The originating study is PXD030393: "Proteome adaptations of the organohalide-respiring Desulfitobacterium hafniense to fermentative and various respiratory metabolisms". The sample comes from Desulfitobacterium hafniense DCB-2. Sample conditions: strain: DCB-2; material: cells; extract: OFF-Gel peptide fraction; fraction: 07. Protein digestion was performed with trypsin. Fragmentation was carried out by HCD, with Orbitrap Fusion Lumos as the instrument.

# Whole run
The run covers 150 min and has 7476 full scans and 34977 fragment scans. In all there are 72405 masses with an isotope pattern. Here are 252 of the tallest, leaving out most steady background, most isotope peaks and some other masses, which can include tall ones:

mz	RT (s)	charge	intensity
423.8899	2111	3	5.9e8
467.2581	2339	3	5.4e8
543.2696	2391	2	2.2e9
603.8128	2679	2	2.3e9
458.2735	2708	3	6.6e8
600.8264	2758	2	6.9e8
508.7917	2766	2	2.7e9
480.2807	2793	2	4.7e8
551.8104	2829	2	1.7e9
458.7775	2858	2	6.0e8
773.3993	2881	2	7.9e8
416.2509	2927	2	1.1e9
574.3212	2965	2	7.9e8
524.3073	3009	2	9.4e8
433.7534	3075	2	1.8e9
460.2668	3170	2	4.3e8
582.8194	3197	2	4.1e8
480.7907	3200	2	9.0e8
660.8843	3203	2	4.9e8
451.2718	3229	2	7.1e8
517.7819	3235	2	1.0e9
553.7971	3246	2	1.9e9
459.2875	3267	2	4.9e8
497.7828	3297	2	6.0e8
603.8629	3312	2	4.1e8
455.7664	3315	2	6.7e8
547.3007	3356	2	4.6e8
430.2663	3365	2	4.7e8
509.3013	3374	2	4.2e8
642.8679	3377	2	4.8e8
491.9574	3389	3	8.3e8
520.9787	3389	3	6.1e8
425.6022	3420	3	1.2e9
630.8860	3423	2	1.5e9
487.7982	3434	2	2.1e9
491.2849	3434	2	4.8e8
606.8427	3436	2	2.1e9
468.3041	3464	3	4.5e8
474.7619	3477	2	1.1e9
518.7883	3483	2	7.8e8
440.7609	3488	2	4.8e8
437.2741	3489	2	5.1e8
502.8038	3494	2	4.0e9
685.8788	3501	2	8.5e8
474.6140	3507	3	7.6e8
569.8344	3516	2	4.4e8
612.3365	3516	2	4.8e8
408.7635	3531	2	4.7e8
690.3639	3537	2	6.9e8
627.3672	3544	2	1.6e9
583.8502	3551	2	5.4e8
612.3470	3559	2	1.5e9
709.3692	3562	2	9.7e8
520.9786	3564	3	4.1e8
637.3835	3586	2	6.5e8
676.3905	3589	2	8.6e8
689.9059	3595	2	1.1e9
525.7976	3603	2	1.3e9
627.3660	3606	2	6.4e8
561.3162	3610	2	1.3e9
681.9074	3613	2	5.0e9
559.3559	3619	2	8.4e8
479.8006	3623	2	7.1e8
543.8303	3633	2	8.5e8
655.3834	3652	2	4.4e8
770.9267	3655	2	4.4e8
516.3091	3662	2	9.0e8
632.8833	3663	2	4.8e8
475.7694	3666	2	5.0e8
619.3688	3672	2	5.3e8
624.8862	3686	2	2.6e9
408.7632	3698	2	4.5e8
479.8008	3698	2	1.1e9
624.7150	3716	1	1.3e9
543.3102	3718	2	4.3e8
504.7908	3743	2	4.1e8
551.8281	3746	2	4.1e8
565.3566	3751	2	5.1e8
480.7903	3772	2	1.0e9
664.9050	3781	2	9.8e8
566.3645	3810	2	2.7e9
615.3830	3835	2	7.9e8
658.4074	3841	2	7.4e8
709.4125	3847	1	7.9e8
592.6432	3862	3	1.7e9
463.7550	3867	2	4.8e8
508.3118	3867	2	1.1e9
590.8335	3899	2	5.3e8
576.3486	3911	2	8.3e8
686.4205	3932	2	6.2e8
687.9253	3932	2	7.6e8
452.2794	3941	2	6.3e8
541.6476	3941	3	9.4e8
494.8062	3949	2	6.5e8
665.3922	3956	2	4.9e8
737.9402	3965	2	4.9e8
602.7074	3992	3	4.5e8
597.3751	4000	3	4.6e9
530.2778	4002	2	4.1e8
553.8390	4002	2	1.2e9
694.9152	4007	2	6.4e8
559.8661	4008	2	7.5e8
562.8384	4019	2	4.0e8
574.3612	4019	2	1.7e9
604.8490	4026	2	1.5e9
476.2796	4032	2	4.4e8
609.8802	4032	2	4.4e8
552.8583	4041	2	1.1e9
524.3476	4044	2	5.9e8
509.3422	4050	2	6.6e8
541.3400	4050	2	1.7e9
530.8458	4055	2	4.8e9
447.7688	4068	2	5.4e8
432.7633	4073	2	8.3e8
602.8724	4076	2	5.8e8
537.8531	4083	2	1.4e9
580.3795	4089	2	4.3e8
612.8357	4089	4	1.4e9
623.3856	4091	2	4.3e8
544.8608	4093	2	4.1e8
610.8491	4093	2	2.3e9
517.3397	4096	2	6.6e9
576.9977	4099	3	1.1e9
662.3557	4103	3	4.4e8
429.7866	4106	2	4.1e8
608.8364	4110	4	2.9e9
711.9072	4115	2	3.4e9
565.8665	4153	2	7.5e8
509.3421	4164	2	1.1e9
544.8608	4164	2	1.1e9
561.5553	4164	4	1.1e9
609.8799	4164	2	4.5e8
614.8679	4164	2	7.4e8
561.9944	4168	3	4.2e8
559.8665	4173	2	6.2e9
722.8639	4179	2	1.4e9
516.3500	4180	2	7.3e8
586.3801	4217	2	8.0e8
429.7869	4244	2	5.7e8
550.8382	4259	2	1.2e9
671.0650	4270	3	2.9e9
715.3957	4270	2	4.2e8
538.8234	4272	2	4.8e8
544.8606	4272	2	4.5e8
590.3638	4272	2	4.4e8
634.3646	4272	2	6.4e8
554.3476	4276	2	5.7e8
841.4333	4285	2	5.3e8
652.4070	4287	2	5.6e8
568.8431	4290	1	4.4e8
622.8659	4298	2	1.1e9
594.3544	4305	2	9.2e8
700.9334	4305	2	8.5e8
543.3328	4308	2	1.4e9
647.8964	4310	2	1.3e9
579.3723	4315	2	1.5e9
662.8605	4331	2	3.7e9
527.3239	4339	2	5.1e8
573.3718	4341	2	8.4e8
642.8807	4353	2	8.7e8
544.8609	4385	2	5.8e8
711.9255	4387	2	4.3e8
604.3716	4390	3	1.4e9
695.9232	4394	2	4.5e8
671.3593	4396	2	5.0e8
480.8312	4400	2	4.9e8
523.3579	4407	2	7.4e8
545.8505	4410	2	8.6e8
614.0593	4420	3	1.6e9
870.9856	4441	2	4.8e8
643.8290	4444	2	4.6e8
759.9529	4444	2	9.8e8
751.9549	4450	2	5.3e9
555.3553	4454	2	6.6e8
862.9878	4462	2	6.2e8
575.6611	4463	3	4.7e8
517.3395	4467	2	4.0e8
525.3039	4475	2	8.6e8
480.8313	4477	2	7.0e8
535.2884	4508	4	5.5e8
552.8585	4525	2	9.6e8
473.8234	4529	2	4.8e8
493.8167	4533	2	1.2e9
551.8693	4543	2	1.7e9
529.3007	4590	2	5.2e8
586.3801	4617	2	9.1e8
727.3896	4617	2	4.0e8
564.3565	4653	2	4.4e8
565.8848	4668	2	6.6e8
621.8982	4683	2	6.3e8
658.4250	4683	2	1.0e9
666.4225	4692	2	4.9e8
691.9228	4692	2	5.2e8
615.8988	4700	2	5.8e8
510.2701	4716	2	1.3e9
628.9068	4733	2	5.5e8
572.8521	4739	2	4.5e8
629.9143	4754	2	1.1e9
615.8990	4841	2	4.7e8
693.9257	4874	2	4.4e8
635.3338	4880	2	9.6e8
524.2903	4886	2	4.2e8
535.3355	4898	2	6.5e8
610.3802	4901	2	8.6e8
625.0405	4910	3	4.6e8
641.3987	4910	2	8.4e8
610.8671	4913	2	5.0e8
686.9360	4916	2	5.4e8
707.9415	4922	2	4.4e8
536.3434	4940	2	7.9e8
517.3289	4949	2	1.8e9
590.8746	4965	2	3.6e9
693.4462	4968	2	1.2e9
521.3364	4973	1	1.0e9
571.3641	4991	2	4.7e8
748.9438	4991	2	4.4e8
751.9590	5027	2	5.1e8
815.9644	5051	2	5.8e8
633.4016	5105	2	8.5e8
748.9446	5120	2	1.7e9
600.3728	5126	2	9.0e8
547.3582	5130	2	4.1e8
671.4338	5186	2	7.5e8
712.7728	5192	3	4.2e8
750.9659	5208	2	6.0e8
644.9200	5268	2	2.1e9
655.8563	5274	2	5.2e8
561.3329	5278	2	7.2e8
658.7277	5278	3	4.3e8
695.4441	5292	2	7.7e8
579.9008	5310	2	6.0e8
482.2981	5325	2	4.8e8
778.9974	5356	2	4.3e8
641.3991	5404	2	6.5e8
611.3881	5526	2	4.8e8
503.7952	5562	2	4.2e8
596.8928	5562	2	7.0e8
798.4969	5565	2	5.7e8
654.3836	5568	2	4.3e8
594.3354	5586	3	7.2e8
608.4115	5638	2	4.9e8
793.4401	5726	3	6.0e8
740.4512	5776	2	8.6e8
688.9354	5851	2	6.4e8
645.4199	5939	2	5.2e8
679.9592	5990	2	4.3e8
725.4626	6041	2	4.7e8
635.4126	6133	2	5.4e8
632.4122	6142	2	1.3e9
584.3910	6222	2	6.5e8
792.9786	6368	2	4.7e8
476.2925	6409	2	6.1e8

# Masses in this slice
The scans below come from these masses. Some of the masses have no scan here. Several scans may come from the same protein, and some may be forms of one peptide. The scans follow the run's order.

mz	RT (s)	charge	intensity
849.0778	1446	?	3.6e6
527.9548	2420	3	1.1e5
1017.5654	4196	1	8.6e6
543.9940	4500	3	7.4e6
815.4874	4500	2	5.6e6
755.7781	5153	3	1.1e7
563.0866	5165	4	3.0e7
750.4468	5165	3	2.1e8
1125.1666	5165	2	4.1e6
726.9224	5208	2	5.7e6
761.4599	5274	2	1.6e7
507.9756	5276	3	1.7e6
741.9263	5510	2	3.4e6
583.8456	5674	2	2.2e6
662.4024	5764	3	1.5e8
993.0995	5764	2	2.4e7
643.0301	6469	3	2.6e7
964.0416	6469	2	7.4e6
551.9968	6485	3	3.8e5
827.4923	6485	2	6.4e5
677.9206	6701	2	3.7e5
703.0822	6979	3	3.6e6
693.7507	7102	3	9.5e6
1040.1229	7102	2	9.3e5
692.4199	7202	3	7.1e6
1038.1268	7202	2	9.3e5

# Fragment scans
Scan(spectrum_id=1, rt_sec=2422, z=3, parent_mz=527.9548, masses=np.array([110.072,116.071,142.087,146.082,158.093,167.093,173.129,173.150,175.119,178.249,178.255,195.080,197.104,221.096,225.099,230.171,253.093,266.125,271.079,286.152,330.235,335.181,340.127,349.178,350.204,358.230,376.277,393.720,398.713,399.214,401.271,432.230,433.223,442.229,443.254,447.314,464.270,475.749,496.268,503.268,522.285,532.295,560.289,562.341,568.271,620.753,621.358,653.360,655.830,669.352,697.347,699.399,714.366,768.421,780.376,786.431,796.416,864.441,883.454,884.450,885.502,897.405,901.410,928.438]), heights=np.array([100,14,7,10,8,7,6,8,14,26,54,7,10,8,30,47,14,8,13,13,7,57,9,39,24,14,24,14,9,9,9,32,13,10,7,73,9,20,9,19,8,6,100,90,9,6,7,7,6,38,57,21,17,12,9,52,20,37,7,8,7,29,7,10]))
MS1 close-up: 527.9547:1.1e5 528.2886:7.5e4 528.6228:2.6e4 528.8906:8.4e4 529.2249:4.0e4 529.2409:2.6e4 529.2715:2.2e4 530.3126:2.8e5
Peak labels:
  110.07 imm. H
  560.29 b4
  562.34 y3
  447.31 y2
  697.35 b5
  786.43 y5
  230.17 intact tag
  349.18 b5²⁺
  669.35 a5
  432.23 b2
  225.10 int SH
  376.28 y1
  350.20 y4²⁺
  699.40 y4
  796.42 b6
  503.27 b3
  393.72 y5²⁺
  253.09 int HD
  433.22 b7-H2O²⁺
  768.42 y5-H2O
  197.10 int SH-CO
  442.23 b7²⁺
  568.27 b9²⁺
  340.13 int SHD
  398.71 b6²⁺
  884.45 b7 iso1
  266.13 int AGH
  885.50 y6
  883.45 b7
  443.25 y6²⁺
  532.30 a4
Suggested sequence: (tmt)-SDAGHVSHDAK(tmt) (high)

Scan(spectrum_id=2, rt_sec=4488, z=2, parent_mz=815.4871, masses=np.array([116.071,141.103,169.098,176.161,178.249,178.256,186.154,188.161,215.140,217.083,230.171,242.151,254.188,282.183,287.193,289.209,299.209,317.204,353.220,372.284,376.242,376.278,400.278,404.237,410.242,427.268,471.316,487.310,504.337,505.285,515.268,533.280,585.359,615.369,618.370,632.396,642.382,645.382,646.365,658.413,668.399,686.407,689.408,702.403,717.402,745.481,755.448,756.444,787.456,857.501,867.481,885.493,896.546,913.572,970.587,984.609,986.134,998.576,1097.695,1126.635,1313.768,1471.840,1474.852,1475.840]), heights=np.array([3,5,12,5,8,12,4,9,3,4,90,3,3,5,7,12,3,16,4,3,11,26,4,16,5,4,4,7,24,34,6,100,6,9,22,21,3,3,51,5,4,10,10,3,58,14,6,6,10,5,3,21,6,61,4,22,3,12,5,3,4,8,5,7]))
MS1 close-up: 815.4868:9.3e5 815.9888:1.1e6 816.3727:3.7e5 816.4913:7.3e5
Peak labels:
  533.28 b3
  230.17 intact tag
  913.57 y6
  717.40 b5
  646.37 b4
  505.29 a3
  376.28 y1
  504.34 y2
  984.61 y7
  618.37 a4
  885.49 b7
  632.40 y3
  404.24 b2
  317.20 b1
  745.48 y4
  169.10 int AP
  998.58 b8
  289.21 a1
  376.24 a2
  689.41 a5
  615.37 y3-NH3
  487.31 y2-NH3
  515.27 b3-H2O
  896.55 y6-NH3
  1097.70 y8
  282.18 int IAP
  410.24 int PALQ
  141.10 int AP-CO
  857.50 a7
  353.22 int IAPA
  1313.77 y10
  970.59 a8
  217.08 int SE
  1126.64 b9
  242.15 int LQ
  867.48 b7-H2O
Suggested sequence: (tmt)-SSEIAPALQQK(tmt) (high)

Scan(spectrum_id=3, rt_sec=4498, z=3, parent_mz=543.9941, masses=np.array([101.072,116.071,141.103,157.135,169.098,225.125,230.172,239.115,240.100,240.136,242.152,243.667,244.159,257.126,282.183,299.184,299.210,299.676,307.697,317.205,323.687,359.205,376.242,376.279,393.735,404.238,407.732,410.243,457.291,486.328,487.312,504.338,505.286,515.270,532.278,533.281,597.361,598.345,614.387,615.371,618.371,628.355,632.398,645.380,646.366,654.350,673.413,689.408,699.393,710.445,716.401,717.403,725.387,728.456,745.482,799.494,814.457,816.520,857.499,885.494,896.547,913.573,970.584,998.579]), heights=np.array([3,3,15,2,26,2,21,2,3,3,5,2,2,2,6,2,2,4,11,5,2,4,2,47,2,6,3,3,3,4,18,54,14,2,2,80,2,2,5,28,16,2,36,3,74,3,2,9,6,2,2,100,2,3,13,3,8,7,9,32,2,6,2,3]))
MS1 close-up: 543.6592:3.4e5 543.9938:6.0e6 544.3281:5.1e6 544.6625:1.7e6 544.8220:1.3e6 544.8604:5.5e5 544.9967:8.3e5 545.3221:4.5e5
Same neutral mass as scan 2, in a different charge state and at about the same time. Shared peaks include that scan's b5, b7, b8, y1, y2, y3, y4 and y6.
Peak labels:
  717.40 b5
  533.28 b3
  646.37 b4
  504.34 y2
  376.28 y1
  632.40 y3
  885.49 b7
  615.37 y3-NH3
  169.10 int AP
  230.17 intact tag
  487.31 y2-NH3
  618.37 a4
  141.10 int AP-CO
  505.29 a3
  745.48 y4
  857.50 a7
  689.41 a5
  814.46 b6
  816.52 y5
  282.18 int IAP
  913.57 y6
  699.39 b5-H2O
  404.24 b2
  317.21 b1
  614.39 y3-H2O
  242.15 int LQ
  486.33 y2-H2O
  101.07 imm. Q
  799.49 y5-NH3
  998.58 b8
  410.24 int PALQ
  728.46 y4-NH3
  240.14 int APA
  457.29 y6²⁺
  244.16 y2-NH3²⁺
  515.27 b3-H2O
  628.36 b4-H2O
  376.24 a2
  896.55 y6-NH3
  970.58 a8
  257.13 int QQ
Suggested sequence: (tmt)-SSEIAPALQQK(tmt) (high)

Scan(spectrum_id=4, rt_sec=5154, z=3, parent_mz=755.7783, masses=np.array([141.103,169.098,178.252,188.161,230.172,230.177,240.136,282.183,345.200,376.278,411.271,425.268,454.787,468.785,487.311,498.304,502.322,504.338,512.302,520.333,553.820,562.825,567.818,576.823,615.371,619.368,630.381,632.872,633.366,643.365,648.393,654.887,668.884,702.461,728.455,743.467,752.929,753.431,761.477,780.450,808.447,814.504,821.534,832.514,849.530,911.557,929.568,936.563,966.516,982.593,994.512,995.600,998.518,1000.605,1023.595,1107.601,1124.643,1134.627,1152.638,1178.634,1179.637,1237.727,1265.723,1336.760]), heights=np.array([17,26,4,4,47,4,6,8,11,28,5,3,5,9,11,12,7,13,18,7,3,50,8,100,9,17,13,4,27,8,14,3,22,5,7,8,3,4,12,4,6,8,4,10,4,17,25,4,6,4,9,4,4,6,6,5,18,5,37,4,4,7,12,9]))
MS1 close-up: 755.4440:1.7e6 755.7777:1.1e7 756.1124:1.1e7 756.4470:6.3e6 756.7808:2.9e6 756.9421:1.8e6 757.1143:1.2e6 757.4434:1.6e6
Peak labels: none made
Suggested sequence: unassigned

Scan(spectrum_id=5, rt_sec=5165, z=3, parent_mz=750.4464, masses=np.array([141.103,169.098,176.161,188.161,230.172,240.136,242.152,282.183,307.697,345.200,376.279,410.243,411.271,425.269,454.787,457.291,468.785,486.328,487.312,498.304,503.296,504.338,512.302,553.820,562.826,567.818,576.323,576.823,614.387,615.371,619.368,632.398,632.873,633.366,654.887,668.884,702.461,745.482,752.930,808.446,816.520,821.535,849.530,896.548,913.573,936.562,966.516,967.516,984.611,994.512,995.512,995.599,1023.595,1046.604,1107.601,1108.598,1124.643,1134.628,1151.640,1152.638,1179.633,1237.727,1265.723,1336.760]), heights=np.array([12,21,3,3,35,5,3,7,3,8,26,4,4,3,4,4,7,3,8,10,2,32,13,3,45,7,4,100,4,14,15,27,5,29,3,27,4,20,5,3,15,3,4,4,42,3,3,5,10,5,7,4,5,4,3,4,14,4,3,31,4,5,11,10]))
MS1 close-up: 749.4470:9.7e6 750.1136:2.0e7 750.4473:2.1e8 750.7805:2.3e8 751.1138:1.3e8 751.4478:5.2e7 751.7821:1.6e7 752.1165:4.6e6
Against scan 3, this peptide measures about 619.36 Da heavier. Recurring here: that scan's y1, y2, y3, y4, y5, y6 and y6²⁺. Moved by the same mass: scan 3's b1 to 936.56 (b4 here), b2 to 1023.60 (b5 here), b3 to 1152.64 (b6 here), b4 to 1265.72 (b7 here), b5 to 1336.76 (b8 here).
Peak labels:
  576.82 b6²⁺
  913.57 y6
  230.17 intact tag
  504.34 y2
  1152.64 b6
  633.37 b7²⁺
  632.40 y3
  668.88 b8²⁺
  376.28 y1
  169.10 int AP
  745.48 y4
  816.52 y5
  615.37 y3-NH3
  1124.64 a6
  512.30 b5²⁺
  141.10 int AP-CO
  1265.72 b7
  984.61 y7
  1336.76 b8
  345.20 b1
  487.31 y2-NH3
  282.18 int IAP
  468.79 b4²⁺
  567.82 b6-H2O²⁺
  240.14 int APA
  1023.60 b5
  1237.73 a7
  752.93 b10²⁺
  702.46 b2
  995.60 a5
  896.55 y6-NH3
  849.53 b3
  1134.63 b6-H2O
  410.24 int PALQ
  457.29 y6²⁺
  614.39 y3-H2O
  936.56 b4
  242.15 int LQ
  425.27 b3²⁺
  821.54 a3
  486.33 y2-H2O
  503.30 b5-H2O²⁺
Suggested sequence: (tmt)-DK(tmt)FSSEIAPALQQK(tmt) (high)

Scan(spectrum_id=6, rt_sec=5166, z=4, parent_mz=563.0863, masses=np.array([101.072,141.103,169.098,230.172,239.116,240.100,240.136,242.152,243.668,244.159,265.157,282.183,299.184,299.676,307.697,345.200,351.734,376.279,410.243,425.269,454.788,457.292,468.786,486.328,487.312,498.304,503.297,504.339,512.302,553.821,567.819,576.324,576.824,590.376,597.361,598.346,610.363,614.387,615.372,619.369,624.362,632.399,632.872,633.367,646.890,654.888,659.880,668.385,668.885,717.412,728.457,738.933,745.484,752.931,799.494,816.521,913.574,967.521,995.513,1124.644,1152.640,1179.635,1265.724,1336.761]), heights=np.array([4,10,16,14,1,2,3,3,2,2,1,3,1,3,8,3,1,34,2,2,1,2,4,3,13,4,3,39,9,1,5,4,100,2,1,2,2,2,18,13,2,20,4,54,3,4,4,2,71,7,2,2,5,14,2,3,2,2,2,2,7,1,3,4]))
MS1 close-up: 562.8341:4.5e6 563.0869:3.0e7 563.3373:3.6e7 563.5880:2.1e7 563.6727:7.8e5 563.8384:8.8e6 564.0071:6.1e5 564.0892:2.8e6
Same neutral mass as scan 5, in a different charge state and at about the same time. Recurring here: that scan's b10²⁺, y1, y2, y3, y4, y5, y6 and y6²⁺.
Peak labels:
  576.82 b6²⁺
  668.89 b8²⁺
  633.37 b7²⁺
  504.34 y2
  376.28 y1
  632.40 y3
  615.37 y3-NH3
  169.10 int AP
  230.17 intact tag
  752.93 b10²⁺
  487.31 y2-NH3
  141.10 int AP-CO
  512.30 b5²⁺
  1152.64 b6
  717.41 b9²⁺
  745.48 y4
  567.82 b6-H2O²⁺
  468.79 b4²⁺
  1336.76 b8
  659.88 b8-H2O²⁺
  101.07 imm. Q
  282.18 int IAP
  345.20 b1
  1265.72 b7
  503.30 b5-H2O²⁺
  242.15 int LQ
  486.33 y2-H2O
  816.52 y5
  240.14 int APA
  614.39 y3-H2O
  1124.64 a6
  799.49 y5-NH3
  244.16 y2-NH3²⁺
  624.36 b7-H2O²⁺
  913.57 y6
  728.46 y4-NH3
  425.27 b3²⁺
  410.24 int PALQ
  457.29 y6²⁺
  351.73 b2²⁺
Suggested sequence: (tmt)-DK(tmt)FSSEIAPALQQK(tmt) (high)

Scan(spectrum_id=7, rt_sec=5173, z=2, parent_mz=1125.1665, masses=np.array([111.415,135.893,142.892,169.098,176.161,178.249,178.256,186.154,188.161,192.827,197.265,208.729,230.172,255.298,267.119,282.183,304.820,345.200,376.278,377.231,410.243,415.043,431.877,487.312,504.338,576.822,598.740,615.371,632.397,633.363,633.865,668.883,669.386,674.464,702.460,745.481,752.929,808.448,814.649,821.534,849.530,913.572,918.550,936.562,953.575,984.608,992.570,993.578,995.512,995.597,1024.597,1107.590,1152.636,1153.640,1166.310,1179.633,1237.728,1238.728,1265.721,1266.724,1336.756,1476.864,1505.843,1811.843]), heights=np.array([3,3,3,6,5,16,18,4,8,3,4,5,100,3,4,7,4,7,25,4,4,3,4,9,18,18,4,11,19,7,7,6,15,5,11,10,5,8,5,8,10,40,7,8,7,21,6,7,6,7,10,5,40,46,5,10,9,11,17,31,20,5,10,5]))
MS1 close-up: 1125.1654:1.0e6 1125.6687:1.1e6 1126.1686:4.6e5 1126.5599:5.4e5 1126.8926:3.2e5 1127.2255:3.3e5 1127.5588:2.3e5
The same neutral mass as scan 5, in a different charge state and at about the same time. The peaks in common include scan 5's b8²⁺, b10²⁺, y1, y2, y3, y4, y6 and y7.
Peak labels:
  230.17 intact tag
  1153.64 b6 iso1
  913.57 y6
  1152.64 b6
  376.28 y1
  984.61 y7
  1336.76 b8
  632.40 y3
  504.34 y2
  1265.72 b7
  1238.73 a7 iso1
  615.37 y3-NH3
  702.46 b2
  745.48 y4
  849.53 b3
  1237.73 a7
  487.31 y2-NH3
  936.56 b4
  821.53 a3
  918.55 b4-H2O
  345.20 b1
  633.87 b7²⁺ iso1
  282.18 int IAP
  633.36 b7²⁺
  668.88 b8²⁺
  169.10 int AP
  752.93 b10²⁺
  674.46 a2
  410.24 int PALQ
Suggested sequence: (tmt)-DK(tmt)FSSEIAPALQQK(tmt) (high)

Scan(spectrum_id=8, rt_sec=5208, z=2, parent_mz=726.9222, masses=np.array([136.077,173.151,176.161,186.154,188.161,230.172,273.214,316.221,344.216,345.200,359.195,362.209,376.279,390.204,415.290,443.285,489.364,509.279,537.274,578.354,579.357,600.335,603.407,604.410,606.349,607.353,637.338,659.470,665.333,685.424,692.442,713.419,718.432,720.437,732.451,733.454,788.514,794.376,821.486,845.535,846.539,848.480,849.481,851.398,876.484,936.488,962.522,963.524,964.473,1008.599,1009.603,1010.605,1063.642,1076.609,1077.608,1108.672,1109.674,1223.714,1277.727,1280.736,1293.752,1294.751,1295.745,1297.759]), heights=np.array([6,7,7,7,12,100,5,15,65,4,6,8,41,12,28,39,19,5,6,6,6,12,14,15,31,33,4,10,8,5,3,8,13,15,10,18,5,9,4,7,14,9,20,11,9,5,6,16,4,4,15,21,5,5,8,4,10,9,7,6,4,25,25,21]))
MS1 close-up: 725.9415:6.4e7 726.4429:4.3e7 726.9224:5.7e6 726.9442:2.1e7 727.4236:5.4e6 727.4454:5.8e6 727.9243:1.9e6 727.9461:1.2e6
Peak labels:
  230.17 intact tag
  376.28 y1
  489.36 y2
  390.20 b1
  851.40 b5
  659.47 y4
  794.38 b4
  362.21 a1
  665.33 b3
  537.27 b2
  788.51 y5
  1063.64 y7
  509.28 a2
  637.34 a3
Suggested sequence: (tmt)-C(cam)FQEGLLK(tmt) (high)
Likely interfering peptide: (tmt)-NVYLENLK(tmt) [z=2] - b2 443.29, y3 603.41, b3 606.35, y4 732.45, y5 845.54, b5 848.48, b6 962.52, y6 1008.60

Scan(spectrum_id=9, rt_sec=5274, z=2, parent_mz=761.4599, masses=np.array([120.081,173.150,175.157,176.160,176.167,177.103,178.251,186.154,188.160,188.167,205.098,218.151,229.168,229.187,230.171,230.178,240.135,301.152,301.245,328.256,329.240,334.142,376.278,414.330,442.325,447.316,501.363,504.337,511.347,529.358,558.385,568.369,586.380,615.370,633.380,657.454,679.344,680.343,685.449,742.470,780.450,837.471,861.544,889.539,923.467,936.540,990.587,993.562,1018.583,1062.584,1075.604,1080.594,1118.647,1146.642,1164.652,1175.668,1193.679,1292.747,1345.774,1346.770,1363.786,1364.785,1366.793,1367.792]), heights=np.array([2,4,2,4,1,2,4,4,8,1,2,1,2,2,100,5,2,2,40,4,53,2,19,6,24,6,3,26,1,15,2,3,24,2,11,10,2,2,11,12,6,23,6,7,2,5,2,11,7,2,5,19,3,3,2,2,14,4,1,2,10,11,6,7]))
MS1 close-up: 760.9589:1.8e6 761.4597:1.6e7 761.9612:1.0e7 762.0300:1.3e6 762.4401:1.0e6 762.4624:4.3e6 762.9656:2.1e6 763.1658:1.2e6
Peak labels:
  230.17 intact tag
  329.24 b1
  301.25 a1
  504.34 y3
  586.38 b4
  442.33 b2
  837.47 y6
  376.28 y1
  1080.59 y9
  529.36 b3
  1193.68 y10
  742.47 b6
  685.45 b5
  633.38 y4
  993.56 y8
  657.45 a5
  1018.58 b8
  889.54 b7
  780.45 y5
  447.32 y2
  861.54 a7
  414.33 a2
  1075.60 b9
  936.54 y7
  1146.64 b10
  501.36 a3
  568.37 b4-H2O
  1118.65 a10
  990.59 a8
  1062.58 y9-H2O
  177.10 int GF-CO
  615.37 y4-H2O
  120.08 imm. F
  558.39 a4
  334.14 int GFE
  205.10 int GF
  1175.67 y10-H2O
  301.15 int SGVG
  511.35 b3-H2O
Suggested sequence: (tmt)-VISGVGFEGAK(tmt) (high)

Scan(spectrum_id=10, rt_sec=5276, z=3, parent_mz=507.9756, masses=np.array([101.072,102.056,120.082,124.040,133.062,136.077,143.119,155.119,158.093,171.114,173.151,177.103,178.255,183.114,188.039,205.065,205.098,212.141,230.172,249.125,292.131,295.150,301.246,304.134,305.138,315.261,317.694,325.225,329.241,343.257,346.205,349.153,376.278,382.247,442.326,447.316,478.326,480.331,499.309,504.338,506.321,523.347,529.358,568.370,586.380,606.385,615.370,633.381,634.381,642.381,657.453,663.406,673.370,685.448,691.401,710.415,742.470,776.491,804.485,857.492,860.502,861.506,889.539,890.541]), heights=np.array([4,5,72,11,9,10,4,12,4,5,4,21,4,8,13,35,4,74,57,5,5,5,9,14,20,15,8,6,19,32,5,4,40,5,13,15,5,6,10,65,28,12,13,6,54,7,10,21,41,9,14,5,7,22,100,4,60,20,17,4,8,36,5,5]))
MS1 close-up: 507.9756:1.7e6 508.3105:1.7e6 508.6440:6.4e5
Same neutral mass as scan 9, in a different charge state and at about the same time. The peaks in common include scan 9's b4, b5, b6, b7, y1, y2, y3 and y4.
Peak labels:
  120.08 imm. F
  504.34 y3
  742.47 b6
  230.17 intact tag
  586.38 b4
  376.28 y1
  685.45 b5
  633.38 y4
  329.24 b1
  447.32 y2
  657.45 a5
  442.33 b2
  529.36 b3
  615.37 y4-H2O
  301.25 a1
  568.37 b4-H2O
  102.06 imm. E
  890.54 b7 iso1
  889.54 b7
Suggested sequence: (tmt)-VISGVGFEGAK(tmt) (high)

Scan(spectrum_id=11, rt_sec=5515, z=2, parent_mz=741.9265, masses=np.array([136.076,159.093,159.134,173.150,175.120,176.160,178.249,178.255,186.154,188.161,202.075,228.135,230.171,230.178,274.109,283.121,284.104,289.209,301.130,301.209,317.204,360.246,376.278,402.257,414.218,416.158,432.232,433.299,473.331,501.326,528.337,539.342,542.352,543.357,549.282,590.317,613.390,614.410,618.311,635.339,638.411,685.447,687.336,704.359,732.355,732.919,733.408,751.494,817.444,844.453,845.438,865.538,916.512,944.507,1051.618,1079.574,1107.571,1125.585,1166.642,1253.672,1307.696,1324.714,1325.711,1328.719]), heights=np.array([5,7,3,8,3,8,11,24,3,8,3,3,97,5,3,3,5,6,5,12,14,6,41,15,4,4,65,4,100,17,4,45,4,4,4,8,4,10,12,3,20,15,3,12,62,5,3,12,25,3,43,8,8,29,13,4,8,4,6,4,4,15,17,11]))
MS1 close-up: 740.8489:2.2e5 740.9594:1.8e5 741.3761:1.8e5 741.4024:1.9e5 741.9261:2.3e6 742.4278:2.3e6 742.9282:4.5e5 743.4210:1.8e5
Peak labels:
  230.17 intact tag
  432.23 b2
  732.36 b4
  539.34 y2
  845.44 b5
  376.28 y1
  944.51 b6
  817.44 a5
  638.41 y3
  317.20 b1
  1051.62 y6
  751.49 y4
  618.31 b3
  704.36 a4
  865.54 y5
  916.51 a6
  590.32 a3
  1107.57 b7
  159.09 imm. W
  289.21 a1
  1166.64 y7
  136.08 imm. Y
  301.13 int WN
  732.92 parent-H2O²⁺
  1079.57 a7
  414.22 b2-H2O
  416.16 int DWN
  228.14 int NL
  733.41 parent-NH3²⁺
Suggested sequence: (tmt)-SDWNLVYK(tmt) (high)

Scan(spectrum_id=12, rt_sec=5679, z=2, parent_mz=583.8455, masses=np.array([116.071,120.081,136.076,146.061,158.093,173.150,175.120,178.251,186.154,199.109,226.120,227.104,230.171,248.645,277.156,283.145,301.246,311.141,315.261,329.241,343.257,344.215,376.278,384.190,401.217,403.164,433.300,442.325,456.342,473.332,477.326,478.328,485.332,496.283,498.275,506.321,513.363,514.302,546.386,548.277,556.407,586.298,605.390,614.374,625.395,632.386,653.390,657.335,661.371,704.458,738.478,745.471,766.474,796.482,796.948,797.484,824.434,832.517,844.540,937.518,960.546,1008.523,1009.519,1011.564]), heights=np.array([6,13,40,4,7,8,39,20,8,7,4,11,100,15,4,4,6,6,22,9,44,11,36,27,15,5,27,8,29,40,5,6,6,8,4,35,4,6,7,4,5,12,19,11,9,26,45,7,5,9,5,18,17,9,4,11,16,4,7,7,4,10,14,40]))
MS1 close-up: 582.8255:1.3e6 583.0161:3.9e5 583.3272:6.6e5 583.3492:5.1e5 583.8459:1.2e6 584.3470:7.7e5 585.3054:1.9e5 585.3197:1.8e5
Peak labels:
  230.17 intact tag
  653.39 b3
  343.26 b1
  136.08 imm. Y
  175.12 y1
  506.32 b2
  384.19 y3-NH3
  315.26 a1
  766.47 b4
  824.43 y6
  401.22 y3
  120.08 imm. F
  625.40 a3
  158.09 y1-NH3
  478.33 a2
  514.30 y4
  738.48 a4
  661.37 y5
Suggested sequence: (tmt)-LYFIPER (high)

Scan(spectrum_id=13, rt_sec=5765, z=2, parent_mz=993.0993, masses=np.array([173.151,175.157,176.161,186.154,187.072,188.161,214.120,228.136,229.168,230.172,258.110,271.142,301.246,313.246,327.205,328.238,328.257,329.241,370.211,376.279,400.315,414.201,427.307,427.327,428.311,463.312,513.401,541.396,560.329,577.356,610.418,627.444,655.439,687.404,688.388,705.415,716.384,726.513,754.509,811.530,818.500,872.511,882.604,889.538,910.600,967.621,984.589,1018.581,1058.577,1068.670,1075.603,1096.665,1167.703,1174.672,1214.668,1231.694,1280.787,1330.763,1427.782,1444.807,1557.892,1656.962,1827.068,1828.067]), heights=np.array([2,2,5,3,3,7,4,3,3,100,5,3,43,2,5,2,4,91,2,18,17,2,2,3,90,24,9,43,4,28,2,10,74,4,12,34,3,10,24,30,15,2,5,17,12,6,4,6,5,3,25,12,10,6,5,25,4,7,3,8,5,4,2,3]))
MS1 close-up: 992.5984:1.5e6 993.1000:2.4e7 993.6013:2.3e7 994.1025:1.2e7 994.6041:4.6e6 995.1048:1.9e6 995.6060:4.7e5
Peak labels:
  230.17 intact tag
  329.24 b1
  428.31 b2
  655.44 b4
  301.25 a1
  541.40 b3
  705.42 y4
  811.53 b6
  577.36 y3
  1231.69 y10
  1075.60 y8
  463.31 y2
  754.51 b5
  376.28 y1
  889.54 y6
  400.32 a2
  818.50 y5
  1096.67 b9
  910.60 b7
  688.39 y4-NH3
  627.44 a4
  726.51 a5
  1167.70 b10
  513.40 a3
  1444.81 y12
  1330.76 y11
  967.62 b8
  1174.67 y9
  1018.58 y7
  258.11 int GEA
  882.60 a7
  1557.89 y13
  327.21 int VIN
  1214.67 y10-NH3
  1058.58 y8-NH3
  984.59 parent-NH3²⁺
  687.40 y4-H2O
  1656.96 y14
  214.12 int NV
  560.33 y3-NH3
  1280.79 b11
  1427.78 y12-NH3
  1068.67 a9
  228.14 int IN
  271.14 int NVG
  187.07 int GE
  872.51 y6-NH3
  370.21 int NVGV
Suggested sequence: (tmt)-VVINVGVGEAIQNSK(tmt) (high)

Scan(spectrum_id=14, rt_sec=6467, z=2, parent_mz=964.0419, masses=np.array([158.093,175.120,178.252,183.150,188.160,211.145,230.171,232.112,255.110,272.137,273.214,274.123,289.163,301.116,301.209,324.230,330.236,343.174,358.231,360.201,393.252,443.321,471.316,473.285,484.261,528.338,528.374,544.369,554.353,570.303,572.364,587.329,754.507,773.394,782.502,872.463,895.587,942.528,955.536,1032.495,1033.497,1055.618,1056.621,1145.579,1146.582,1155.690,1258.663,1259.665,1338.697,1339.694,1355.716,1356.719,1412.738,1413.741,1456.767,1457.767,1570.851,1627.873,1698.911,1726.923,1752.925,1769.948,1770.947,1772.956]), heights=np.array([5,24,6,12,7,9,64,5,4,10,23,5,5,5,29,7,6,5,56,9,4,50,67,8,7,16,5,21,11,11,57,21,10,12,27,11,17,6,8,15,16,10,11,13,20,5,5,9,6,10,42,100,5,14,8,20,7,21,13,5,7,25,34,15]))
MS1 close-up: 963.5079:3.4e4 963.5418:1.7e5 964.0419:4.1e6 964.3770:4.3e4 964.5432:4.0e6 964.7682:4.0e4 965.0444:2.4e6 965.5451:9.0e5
Peak labels:
  471.32 b3
  230.17 intact tag
  572.36 b4
  358.23 b2
  443.32 a3
  1355.72 y12
  301.21 b1
  782.50 b6
  175.12 y1
  273.21 a1
  587.33 y5
  544.37 a4
  895.59 b7
  1033.50 y9 iso1
  1032.50 y9
  1145.58 y10
  773.39 y7
  183.15 int PI-CO
  554.35 b4-H2O
  1056.62 b8 iso1
  570.30 y5-NH3
  872.46 y8
  754.51 a6
  272.14 y2-NH3
  1055.62 b8
  1339.69 y12-NH3 iso1
  211.15 int PI
  360.20 y3
  473.29 y4
  1456.77 y13
  955.54 parent-NH3²⁺
  484.26 int PILC(cam)
  324.23 int PIL
  1338.70 y12-NH3
  330.24 a2
  158.09 y1-NH3
  301.12 int GEN
  289.16 y2
  343.17 y3-NH3
  274.12 int LC(cam)
  1258.66 y11
Suggested sequence: (tmt)-AGLTPILC(cam)VGENLANR (high)

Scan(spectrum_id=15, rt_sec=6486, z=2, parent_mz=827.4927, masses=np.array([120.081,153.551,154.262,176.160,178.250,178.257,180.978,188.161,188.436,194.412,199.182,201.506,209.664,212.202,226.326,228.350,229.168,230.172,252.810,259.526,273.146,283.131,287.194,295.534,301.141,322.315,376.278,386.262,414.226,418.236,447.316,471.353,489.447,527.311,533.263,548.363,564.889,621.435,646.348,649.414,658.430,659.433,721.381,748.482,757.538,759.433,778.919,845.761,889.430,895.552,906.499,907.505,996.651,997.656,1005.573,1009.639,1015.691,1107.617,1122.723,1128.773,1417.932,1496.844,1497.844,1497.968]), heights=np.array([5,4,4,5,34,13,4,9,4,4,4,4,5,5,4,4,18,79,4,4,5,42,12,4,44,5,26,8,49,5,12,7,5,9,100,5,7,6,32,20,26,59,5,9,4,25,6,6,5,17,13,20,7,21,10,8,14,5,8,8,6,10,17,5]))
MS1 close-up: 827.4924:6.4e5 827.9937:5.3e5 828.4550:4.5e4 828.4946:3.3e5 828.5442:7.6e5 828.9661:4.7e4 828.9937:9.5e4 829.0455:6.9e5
Peak labels:
  533.26 b3
  230.17 intact tag
  646.35 b4
  376.28 y1
  759.43 b5
  649.41 y4
  895.55 y6
  906.50 b6
  287.19 b1
  447.32 y2
  1005.57 b7
  748.48 y5
  120.08 imm. F
  418.24 b2
  548.36 y3
Suggested sequence: (tmt)-GMDIIFVTTAK(tmt) (high)

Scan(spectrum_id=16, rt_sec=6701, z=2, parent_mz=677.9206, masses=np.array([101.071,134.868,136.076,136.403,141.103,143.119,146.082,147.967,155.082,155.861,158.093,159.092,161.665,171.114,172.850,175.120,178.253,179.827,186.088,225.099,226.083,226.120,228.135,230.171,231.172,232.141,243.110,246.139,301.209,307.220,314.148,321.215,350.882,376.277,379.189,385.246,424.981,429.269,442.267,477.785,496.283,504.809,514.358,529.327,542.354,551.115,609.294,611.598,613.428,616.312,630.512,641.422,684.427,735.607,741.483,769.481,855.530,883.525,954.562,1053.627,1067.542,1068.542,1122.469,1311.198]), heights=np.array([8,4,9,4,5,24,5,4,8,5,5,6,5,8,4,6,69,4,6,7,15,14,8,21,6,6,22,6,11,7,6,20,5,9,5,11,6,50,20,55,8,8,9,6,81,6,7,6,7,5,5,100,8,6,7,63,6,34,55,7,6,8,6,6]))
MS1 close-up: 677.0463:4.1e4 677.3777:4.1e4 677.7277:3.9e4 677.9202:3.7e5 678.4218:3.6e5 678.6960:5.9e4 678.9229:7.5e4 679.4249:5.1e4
Peak labels:
  641.42 b4
  542.35 b3
  769.48 b5
  954.56 b7
  429.27 b2
  883.53 b6
  143.12 int AV-CO
  243.11 int QN
  230.17 intact tag
  301.21 b1
  514.36 a3
  171.11 int AV
  101.07 imm. Q
  228.14 int VQ
  613.43 a4
  741.48 a5
  1053.63 b8
  186.09 int NA
  855.53 a6
  314.15 int QNA
  231.17 y2
  158.09 int NA-CO
Suggested sequence: (tmt)-AQLVQNAVAVL (high)

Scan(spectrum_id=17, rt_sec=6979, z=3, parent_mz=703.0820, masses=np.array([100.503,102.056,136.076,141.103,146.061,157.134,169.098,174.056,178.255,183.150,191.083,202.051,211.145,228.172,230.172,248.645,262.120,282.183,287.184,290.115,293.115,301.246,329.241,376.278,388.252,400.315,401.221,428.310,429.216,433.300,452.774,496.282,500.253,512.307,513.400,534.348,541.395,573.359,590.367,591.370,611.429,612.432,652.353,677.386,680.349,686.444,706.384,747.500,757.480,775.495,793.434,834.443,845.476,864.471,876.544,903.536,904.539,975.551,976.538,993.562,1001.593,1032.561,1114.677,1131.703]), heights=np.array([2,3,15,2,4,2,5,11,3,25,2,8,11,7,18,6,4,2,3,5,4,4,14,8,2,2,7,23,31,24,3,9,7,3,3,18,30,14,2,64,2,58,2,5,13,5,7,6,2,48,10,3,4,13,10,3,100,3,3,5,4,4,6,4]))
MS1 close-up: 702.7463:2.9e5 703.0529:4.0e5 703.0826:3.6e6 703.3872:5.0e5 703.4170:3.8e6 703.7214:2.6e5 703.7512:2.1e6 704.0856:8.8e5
Peak labels:
  904.54 b6
  591.37 y4
  612.43 b4
  775.50 b5
  429.22 int PIW(diox)
  541.40 b3
  183.15 int PI-CO
  433.30 y2
  428.31 b2
  534.35 y3
  230.17 intact tag
  136.08 imm. Y
  573.36 y4-H2O
  329.24 b1
  211.15 int PI
  876.54 a6
  376.28 y1
  500.25 int PIW(diox)A
  1114.68 b8
  747.50 a5
  686.44 y5-H2O
  290.12 int W(diox)A
  993.56 y7
  301.25 a1
  293.12 int YE
  262.12 int W(diox)A-CO
  1001.59 b7
  513.40 a3
  287.18 y4-H2O²⁺
  102.06 imm. E
  975.55 y7-H2O
  976.54 y7-NH3
  757.48 b5-H2O
  388.25 y6²⁺
  400.32 a2
Suggested sequence: (tmt)-VVIAYEPIW(diox)AIGTGK(tmt) (medium)

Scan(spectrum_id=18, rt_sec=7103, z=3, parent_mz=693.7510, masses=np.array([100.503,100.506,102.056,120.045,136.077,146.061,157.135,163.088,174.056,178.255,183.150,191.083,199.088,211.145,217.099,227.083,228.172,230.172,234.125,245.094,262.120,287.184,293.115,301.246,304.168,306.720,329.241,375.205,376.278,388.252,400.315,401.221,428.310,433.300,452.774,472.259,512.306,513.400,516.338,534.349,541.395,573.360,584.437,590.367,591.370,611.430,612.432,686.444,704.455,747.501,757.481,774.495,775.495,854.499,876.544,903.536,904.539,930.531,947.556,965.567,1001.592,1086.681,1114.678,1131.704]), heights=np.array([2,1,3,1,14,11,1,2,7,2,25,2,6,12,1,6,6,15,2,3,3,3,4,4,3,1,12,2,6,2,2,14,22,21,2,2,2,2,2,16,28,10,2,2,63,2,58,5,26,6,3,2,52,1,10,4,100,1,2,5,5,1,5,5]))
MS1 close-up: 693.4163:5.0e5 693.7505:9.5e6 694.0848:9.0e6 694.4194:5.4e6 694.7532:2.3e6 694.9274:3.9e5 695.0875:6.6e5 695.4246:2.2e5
Peak labels:
  904.54 b6
  591.37 y4
  612.43 b4
  775.50 b5
  541.40 b3
  704.46 y5
  183.15 int PI-CO
  428.31 b2
  433.30 y2
  534.35 y3
  230.17 intact tag
  136.08 imm. Y
  401.22 int PIW(kyn)
  211.15 int PI
  329.24 b1
  876.54 a6
  573.36 y4-H2O
  376.28 y1
  747.50 a5
  1114.68 b8
  686.44 y5-H2O
  965.57 y7
  1001.59 b7
  301.25 a1
  293.12 int YE
  102.06 imm. E
  262.12 int W(kyn)A
  757.48 b5-H2O
  304.17 int IW(kyn)
  287.18 y4-H2O²⁺
  388.25 y6²⁺
  513.40 a3
  947.56 y7-H2O
  234.13 int W(kyn)A-CO
  472.26 int PIW(kyn)A
  400.32 a2
  584.44 a4
  375.21 int IW(kyn)A
  516.34 y3-H2O
  1086.68 a8
Suggested sequence: (tmt)-VVIAYEPIW(kyn)AIGTGK(tmt) (fairly high)

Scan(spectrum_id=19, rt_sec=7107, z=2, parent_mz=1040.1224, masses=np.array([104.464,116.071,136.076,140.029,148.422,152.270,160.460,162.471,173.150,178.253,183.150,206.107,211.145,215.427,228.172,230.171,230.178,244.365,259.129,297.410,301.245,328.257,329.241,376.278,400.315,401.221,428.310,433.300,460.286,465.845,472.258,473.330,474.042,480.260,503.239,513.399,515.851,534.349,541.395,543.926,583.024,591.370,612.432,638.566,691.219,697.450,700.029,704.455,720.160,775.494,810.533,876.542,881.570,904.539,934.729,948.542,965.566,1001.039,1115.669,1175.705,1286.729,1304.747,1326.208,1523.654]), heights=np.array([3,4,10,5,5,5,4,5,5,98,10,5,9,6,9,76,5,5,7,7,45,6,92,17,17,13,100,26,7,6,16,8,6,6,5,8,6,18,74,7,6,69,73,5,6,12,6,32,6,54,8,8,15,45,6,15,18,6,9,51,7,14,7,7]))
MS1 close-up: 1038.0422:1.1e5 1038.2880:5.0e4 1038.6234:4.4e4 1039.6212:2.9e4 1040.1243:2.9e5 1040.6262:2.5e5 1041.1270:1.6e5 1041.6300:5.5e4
The same neutral mass as scan 18, at another charge and at about the same time. The peaks in common include that scan's b5, b6, y1, y2, y3, y4, y5 and y7.
Peak labels:
  428.31 b2
  329.24 b1
  230.17 intact tag
  541.40 b3
  612.43 b4
  591.37 y4
  775.49 b5
  1175.71 y9
  904.54 b6
  301.25 a1
  704.46 y5
  433.30 y2
  965.57 y7
  534.35 y3
  400.32 a2
  376.28 y1
  472.26 int PIW(kyn)A
  948.54 y7-NH3
  1304.75 b9
  401.22 int PIW(kyn)
  136.08 imm. Y
  183.15 int PI-CO
  211.15 int PI
  876.54 a6
  513.40 a3
Suggested sequence: (tmt)-VVIAYEPIW(kyn)AIGTGK(tmt) (fairly high)

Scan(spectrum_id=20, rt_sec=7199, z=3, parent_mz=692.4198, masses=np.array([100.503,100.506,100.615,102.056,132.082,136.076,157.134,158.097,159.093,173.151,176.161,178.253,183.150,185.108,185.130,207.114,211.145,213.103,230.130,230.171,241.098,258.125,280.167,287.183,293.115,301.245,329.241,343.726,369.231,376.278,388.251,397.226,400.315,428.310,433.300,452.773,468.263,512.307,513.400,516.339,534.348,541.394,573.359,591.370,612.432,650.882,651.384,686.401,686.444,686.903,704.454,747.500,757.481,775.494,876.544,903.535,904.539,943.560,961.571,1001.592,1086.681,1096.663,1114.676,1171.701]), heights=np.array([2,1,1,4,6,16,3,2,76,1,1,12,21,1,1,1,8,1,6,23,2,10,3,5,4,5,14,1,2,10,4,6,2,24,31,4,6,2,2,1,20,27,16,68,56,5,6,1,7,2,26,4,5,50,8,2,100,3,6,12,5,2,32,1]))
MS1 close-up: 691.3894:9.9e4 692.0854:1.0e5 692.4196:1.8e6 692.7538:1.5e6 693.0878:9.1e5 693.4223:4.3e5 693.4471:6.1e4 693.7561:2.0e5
Relative to scan 19, this peptide measures about 3.99 Da lighter. Recurring here: scan 19's b4, b5, b6, y1, y2, y3, y4 and y5. Shifted by that mass: scan 19's y7 to 961.57, y9 to 1171.70.
Peak labels:
  904.54 b6
  159.09 imm. W
  591.37 y4
  612.43 b4
  775.49 b5
  1114.68 b8
  433.30 y2
  541.39 b3
  704.45 y5
  428.31 b2
  230.17 intact tag
  183.15 int PI-CO
  534.35 y3
  136.08 imm. Y
  573.36 y4-H2O
  329.24 b1
  1001.59 b7
  376.28 y1
  258.13 int WA
  876.54 a6
  211.15 int PI
  686.44 y5-H2O
  651.38 y10²⁺ iso1
  397.23 int PIW
  230.13 int WA-CO
  468.26 int PIWA
  961.57 y7
  287.18 y4-H2O²⁺
  650.88 y10²⁺
  301.25 a1
  1086.68 a8
  757.48 b5-H2O
  747.50 a5
  293.12 int YE
  388.25 y6²⁺
  102.06 imm. E
  157.13 int IA-CO
  943.56 y7-H2O
  513.40 a3
  1096.66 b8-H2O
  400.32 a2
  1171.70 y9
  516.34 y3-H2O
  185.13 int IA
  343.73 y5-H2O²⁺
Suggested sequence: (tmt)-VVIAYEPIWAIGTGK(tmt) (high)

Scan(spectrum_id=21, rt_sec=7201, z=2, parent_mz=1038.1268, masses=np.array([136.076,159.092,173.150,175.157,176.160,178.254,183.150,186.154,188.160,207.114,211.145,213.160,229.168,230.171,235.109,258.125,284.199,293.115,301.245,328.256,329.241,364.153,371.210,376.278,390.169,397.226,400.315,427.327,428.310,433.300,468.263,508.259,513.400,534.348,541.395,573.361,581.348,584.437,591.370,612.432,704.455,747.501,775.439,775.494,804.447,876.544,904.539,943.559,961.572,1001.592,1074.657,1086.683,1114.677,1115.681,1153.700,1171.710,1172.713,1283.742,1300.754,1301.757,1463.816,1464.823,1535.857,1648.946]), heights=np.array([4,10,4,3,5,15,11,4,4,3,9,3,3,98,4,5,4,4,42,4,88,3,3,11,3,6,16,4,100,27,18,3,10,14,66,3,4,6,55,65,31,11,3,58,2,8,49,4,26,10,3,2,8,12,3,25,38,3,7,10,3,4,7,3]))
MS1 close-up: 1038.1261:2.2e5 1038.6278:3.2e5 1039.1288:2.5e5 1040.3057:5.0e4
Same neutral mass as scan 20, in a different charge state and at about the same time. The peaks in common include that scan's b8, y1, y2, y3, y4, y5, y7 and y9.
Peak labels:
  428.31 b2
  230.17 intact tag
  329.24 b1
  541.40 b3
  612.43 b4
  775.49 b5
  591.37 y4
  904.54 b6
  301.25 a1
  704.46 y5
  433.30 y2
  961.57 y7
  1171.71 y9
  468.26 int PIWA
  400.32 a2
  534.35 y3
  747.50 a5
  376.28 y1
  183.15 int PI-CO
  159.09 imm. W
  1301.76 b9 iso1
  513.40 a3
  1001.59 b7
  211.15 int PI
  876.54 a6
  1114.68 b8
  1300.75 b9
  397.23 int PIW
  584.44 a4
  258.13 int WA
  293.12 int YE
  1464.82 y11 iso1
  581.35 int PIWAI
  284.20 int VIA
  235.11 int AY
  136.08 imm. Y
  943.56 y7-H2O
  1463.82 y11
  573.36 y4-H2O
  207.11 int AY-CO
  1153.70 y9-H2O
  390.17 int YEP
  1074.66 y8
  371.21 int IWA
  213.16 int VI
  364.15 int AYE
  1086.68 a8
Suggested sequence: (tmt)-VVIAYEPIWAIGTGK(tmt) (high)

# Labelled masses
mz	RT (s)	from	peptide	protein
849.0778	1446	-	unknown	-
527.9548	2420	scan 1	(tmt)-SDAGHVSHDAK(tmt)	4Fe-4S ferredoxin iron-sulfur binding domain protein (B8G1C5)
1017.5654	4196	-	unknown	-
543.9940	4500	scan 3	(tmt)-SSEIAPALQQK(tmt)	rplE
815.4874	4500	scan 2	(tmt)-SSEIAPALQQK(tmt)	rplE
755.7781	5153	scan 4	unknown	-
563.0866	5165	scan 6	(tmt)-DK(tmt)FSSEIAPALQQK(tmt)	rplE
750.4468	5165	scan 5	(tmt)-DK(tmt)FSSEIAPALQQK(tmt)	rplE
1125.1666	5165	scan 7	(tmt)-DK(tmt)FSSEIAPALQQK(tmt)	rplE
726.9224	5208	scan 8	(tmt)-C(cam)FQEGLLK(tmt)	Transcriptional regulator, TetR family (B8FWM5)
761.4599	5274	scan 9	(tmt)-VISGVGFEGAK(tmt)	Transcriptional regulator, TetR family (B8FWM5)
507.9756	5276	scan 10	(tmt)-VISGVGFEGAK(tmt)	Transcriptional regulator, TetR family (B8FWM5)
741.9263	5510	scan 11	(tmt)-SDWNLVYK(tmt)	Transcriptional regulator, TetR family (B8FWM5)
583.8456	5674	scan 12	(tmt)-LYFIPER	4Fe-4S ferredoxin iron-sulfur binding domain protein (B8G1C5)
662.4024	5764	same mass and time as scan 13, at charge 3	(tmt)-VVINVGVGEAIQNSK(tmt)	rplE
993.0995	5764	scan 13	(tmt)-VVINVGVGEAIQNSK(tmt)	rplE
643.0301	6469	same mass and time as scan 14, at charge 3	(tmt)-AGLTPILC(cam)VGENLANR	tpiA
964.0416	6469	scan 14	(tmt)-AGLTPILC(cam)VGENLANR	tpiA
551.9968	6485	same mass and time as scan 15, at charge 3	(tmt)-GMDIIFVTTAK(tmt)	rplE
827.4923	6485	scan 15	(tmt)-GMDIIFVTTAK(tmt)	rplE
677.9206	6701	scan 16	(tmt)-AQLVQNAVAVL	tpiA
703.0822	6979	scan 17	(tmt)-VVIAYEPIW(diox)AIGTGK(tmt) (uncertain)	tpiA, if the peptide is right
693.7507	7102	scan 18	(tmt)-VVIAYEPIW(kyn)AIGTGK(tmt)	tpiA
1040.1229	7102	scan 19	(tmt)-VVIAYEPIW(kyn)AIGTGK(tmt)	tpiA
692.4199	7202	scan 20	(tmt)-VVIAYEPIWAIGTGK(tmt)	tpiA
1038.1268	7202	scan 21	(tmt)-VVIAYEPIWAIGTGK(tmt)	tpiA

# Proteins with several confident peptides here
- Scans 1 and 12: 2 peptides of 4Fe-4S ferredoxin iron-sulfur binding domain protein (Dhaf_3155, B8G1C5). These scans cover residues 4-10 and 79-89 of its 158 residues.
- Scans 2, 3, 5, 6, 7, 13 and 15: 4 peptides of Large ribosomal subunit protein uL5 (rplE, B8G1X8). These scans cover residues 6-19, 34-48 and 151-161 of its 179 residues.
- Scans 8, 9, 10 and 11: 3 peptides of Transcriptional regulator, TetR family (Dhaf_4522, B8FWM5). These scans cover residues 17-27, 63-70 and 119-126 of its 191 residues.
- Scans 14, 16, 18, 19, 20 and 21: 3 peptides of Triosephosphate isomerase (tpiA, B8FXW1). These scans cover residues 121-136, 164-178 and 245-255 of its 255 residues. Scan 17 may belong here too.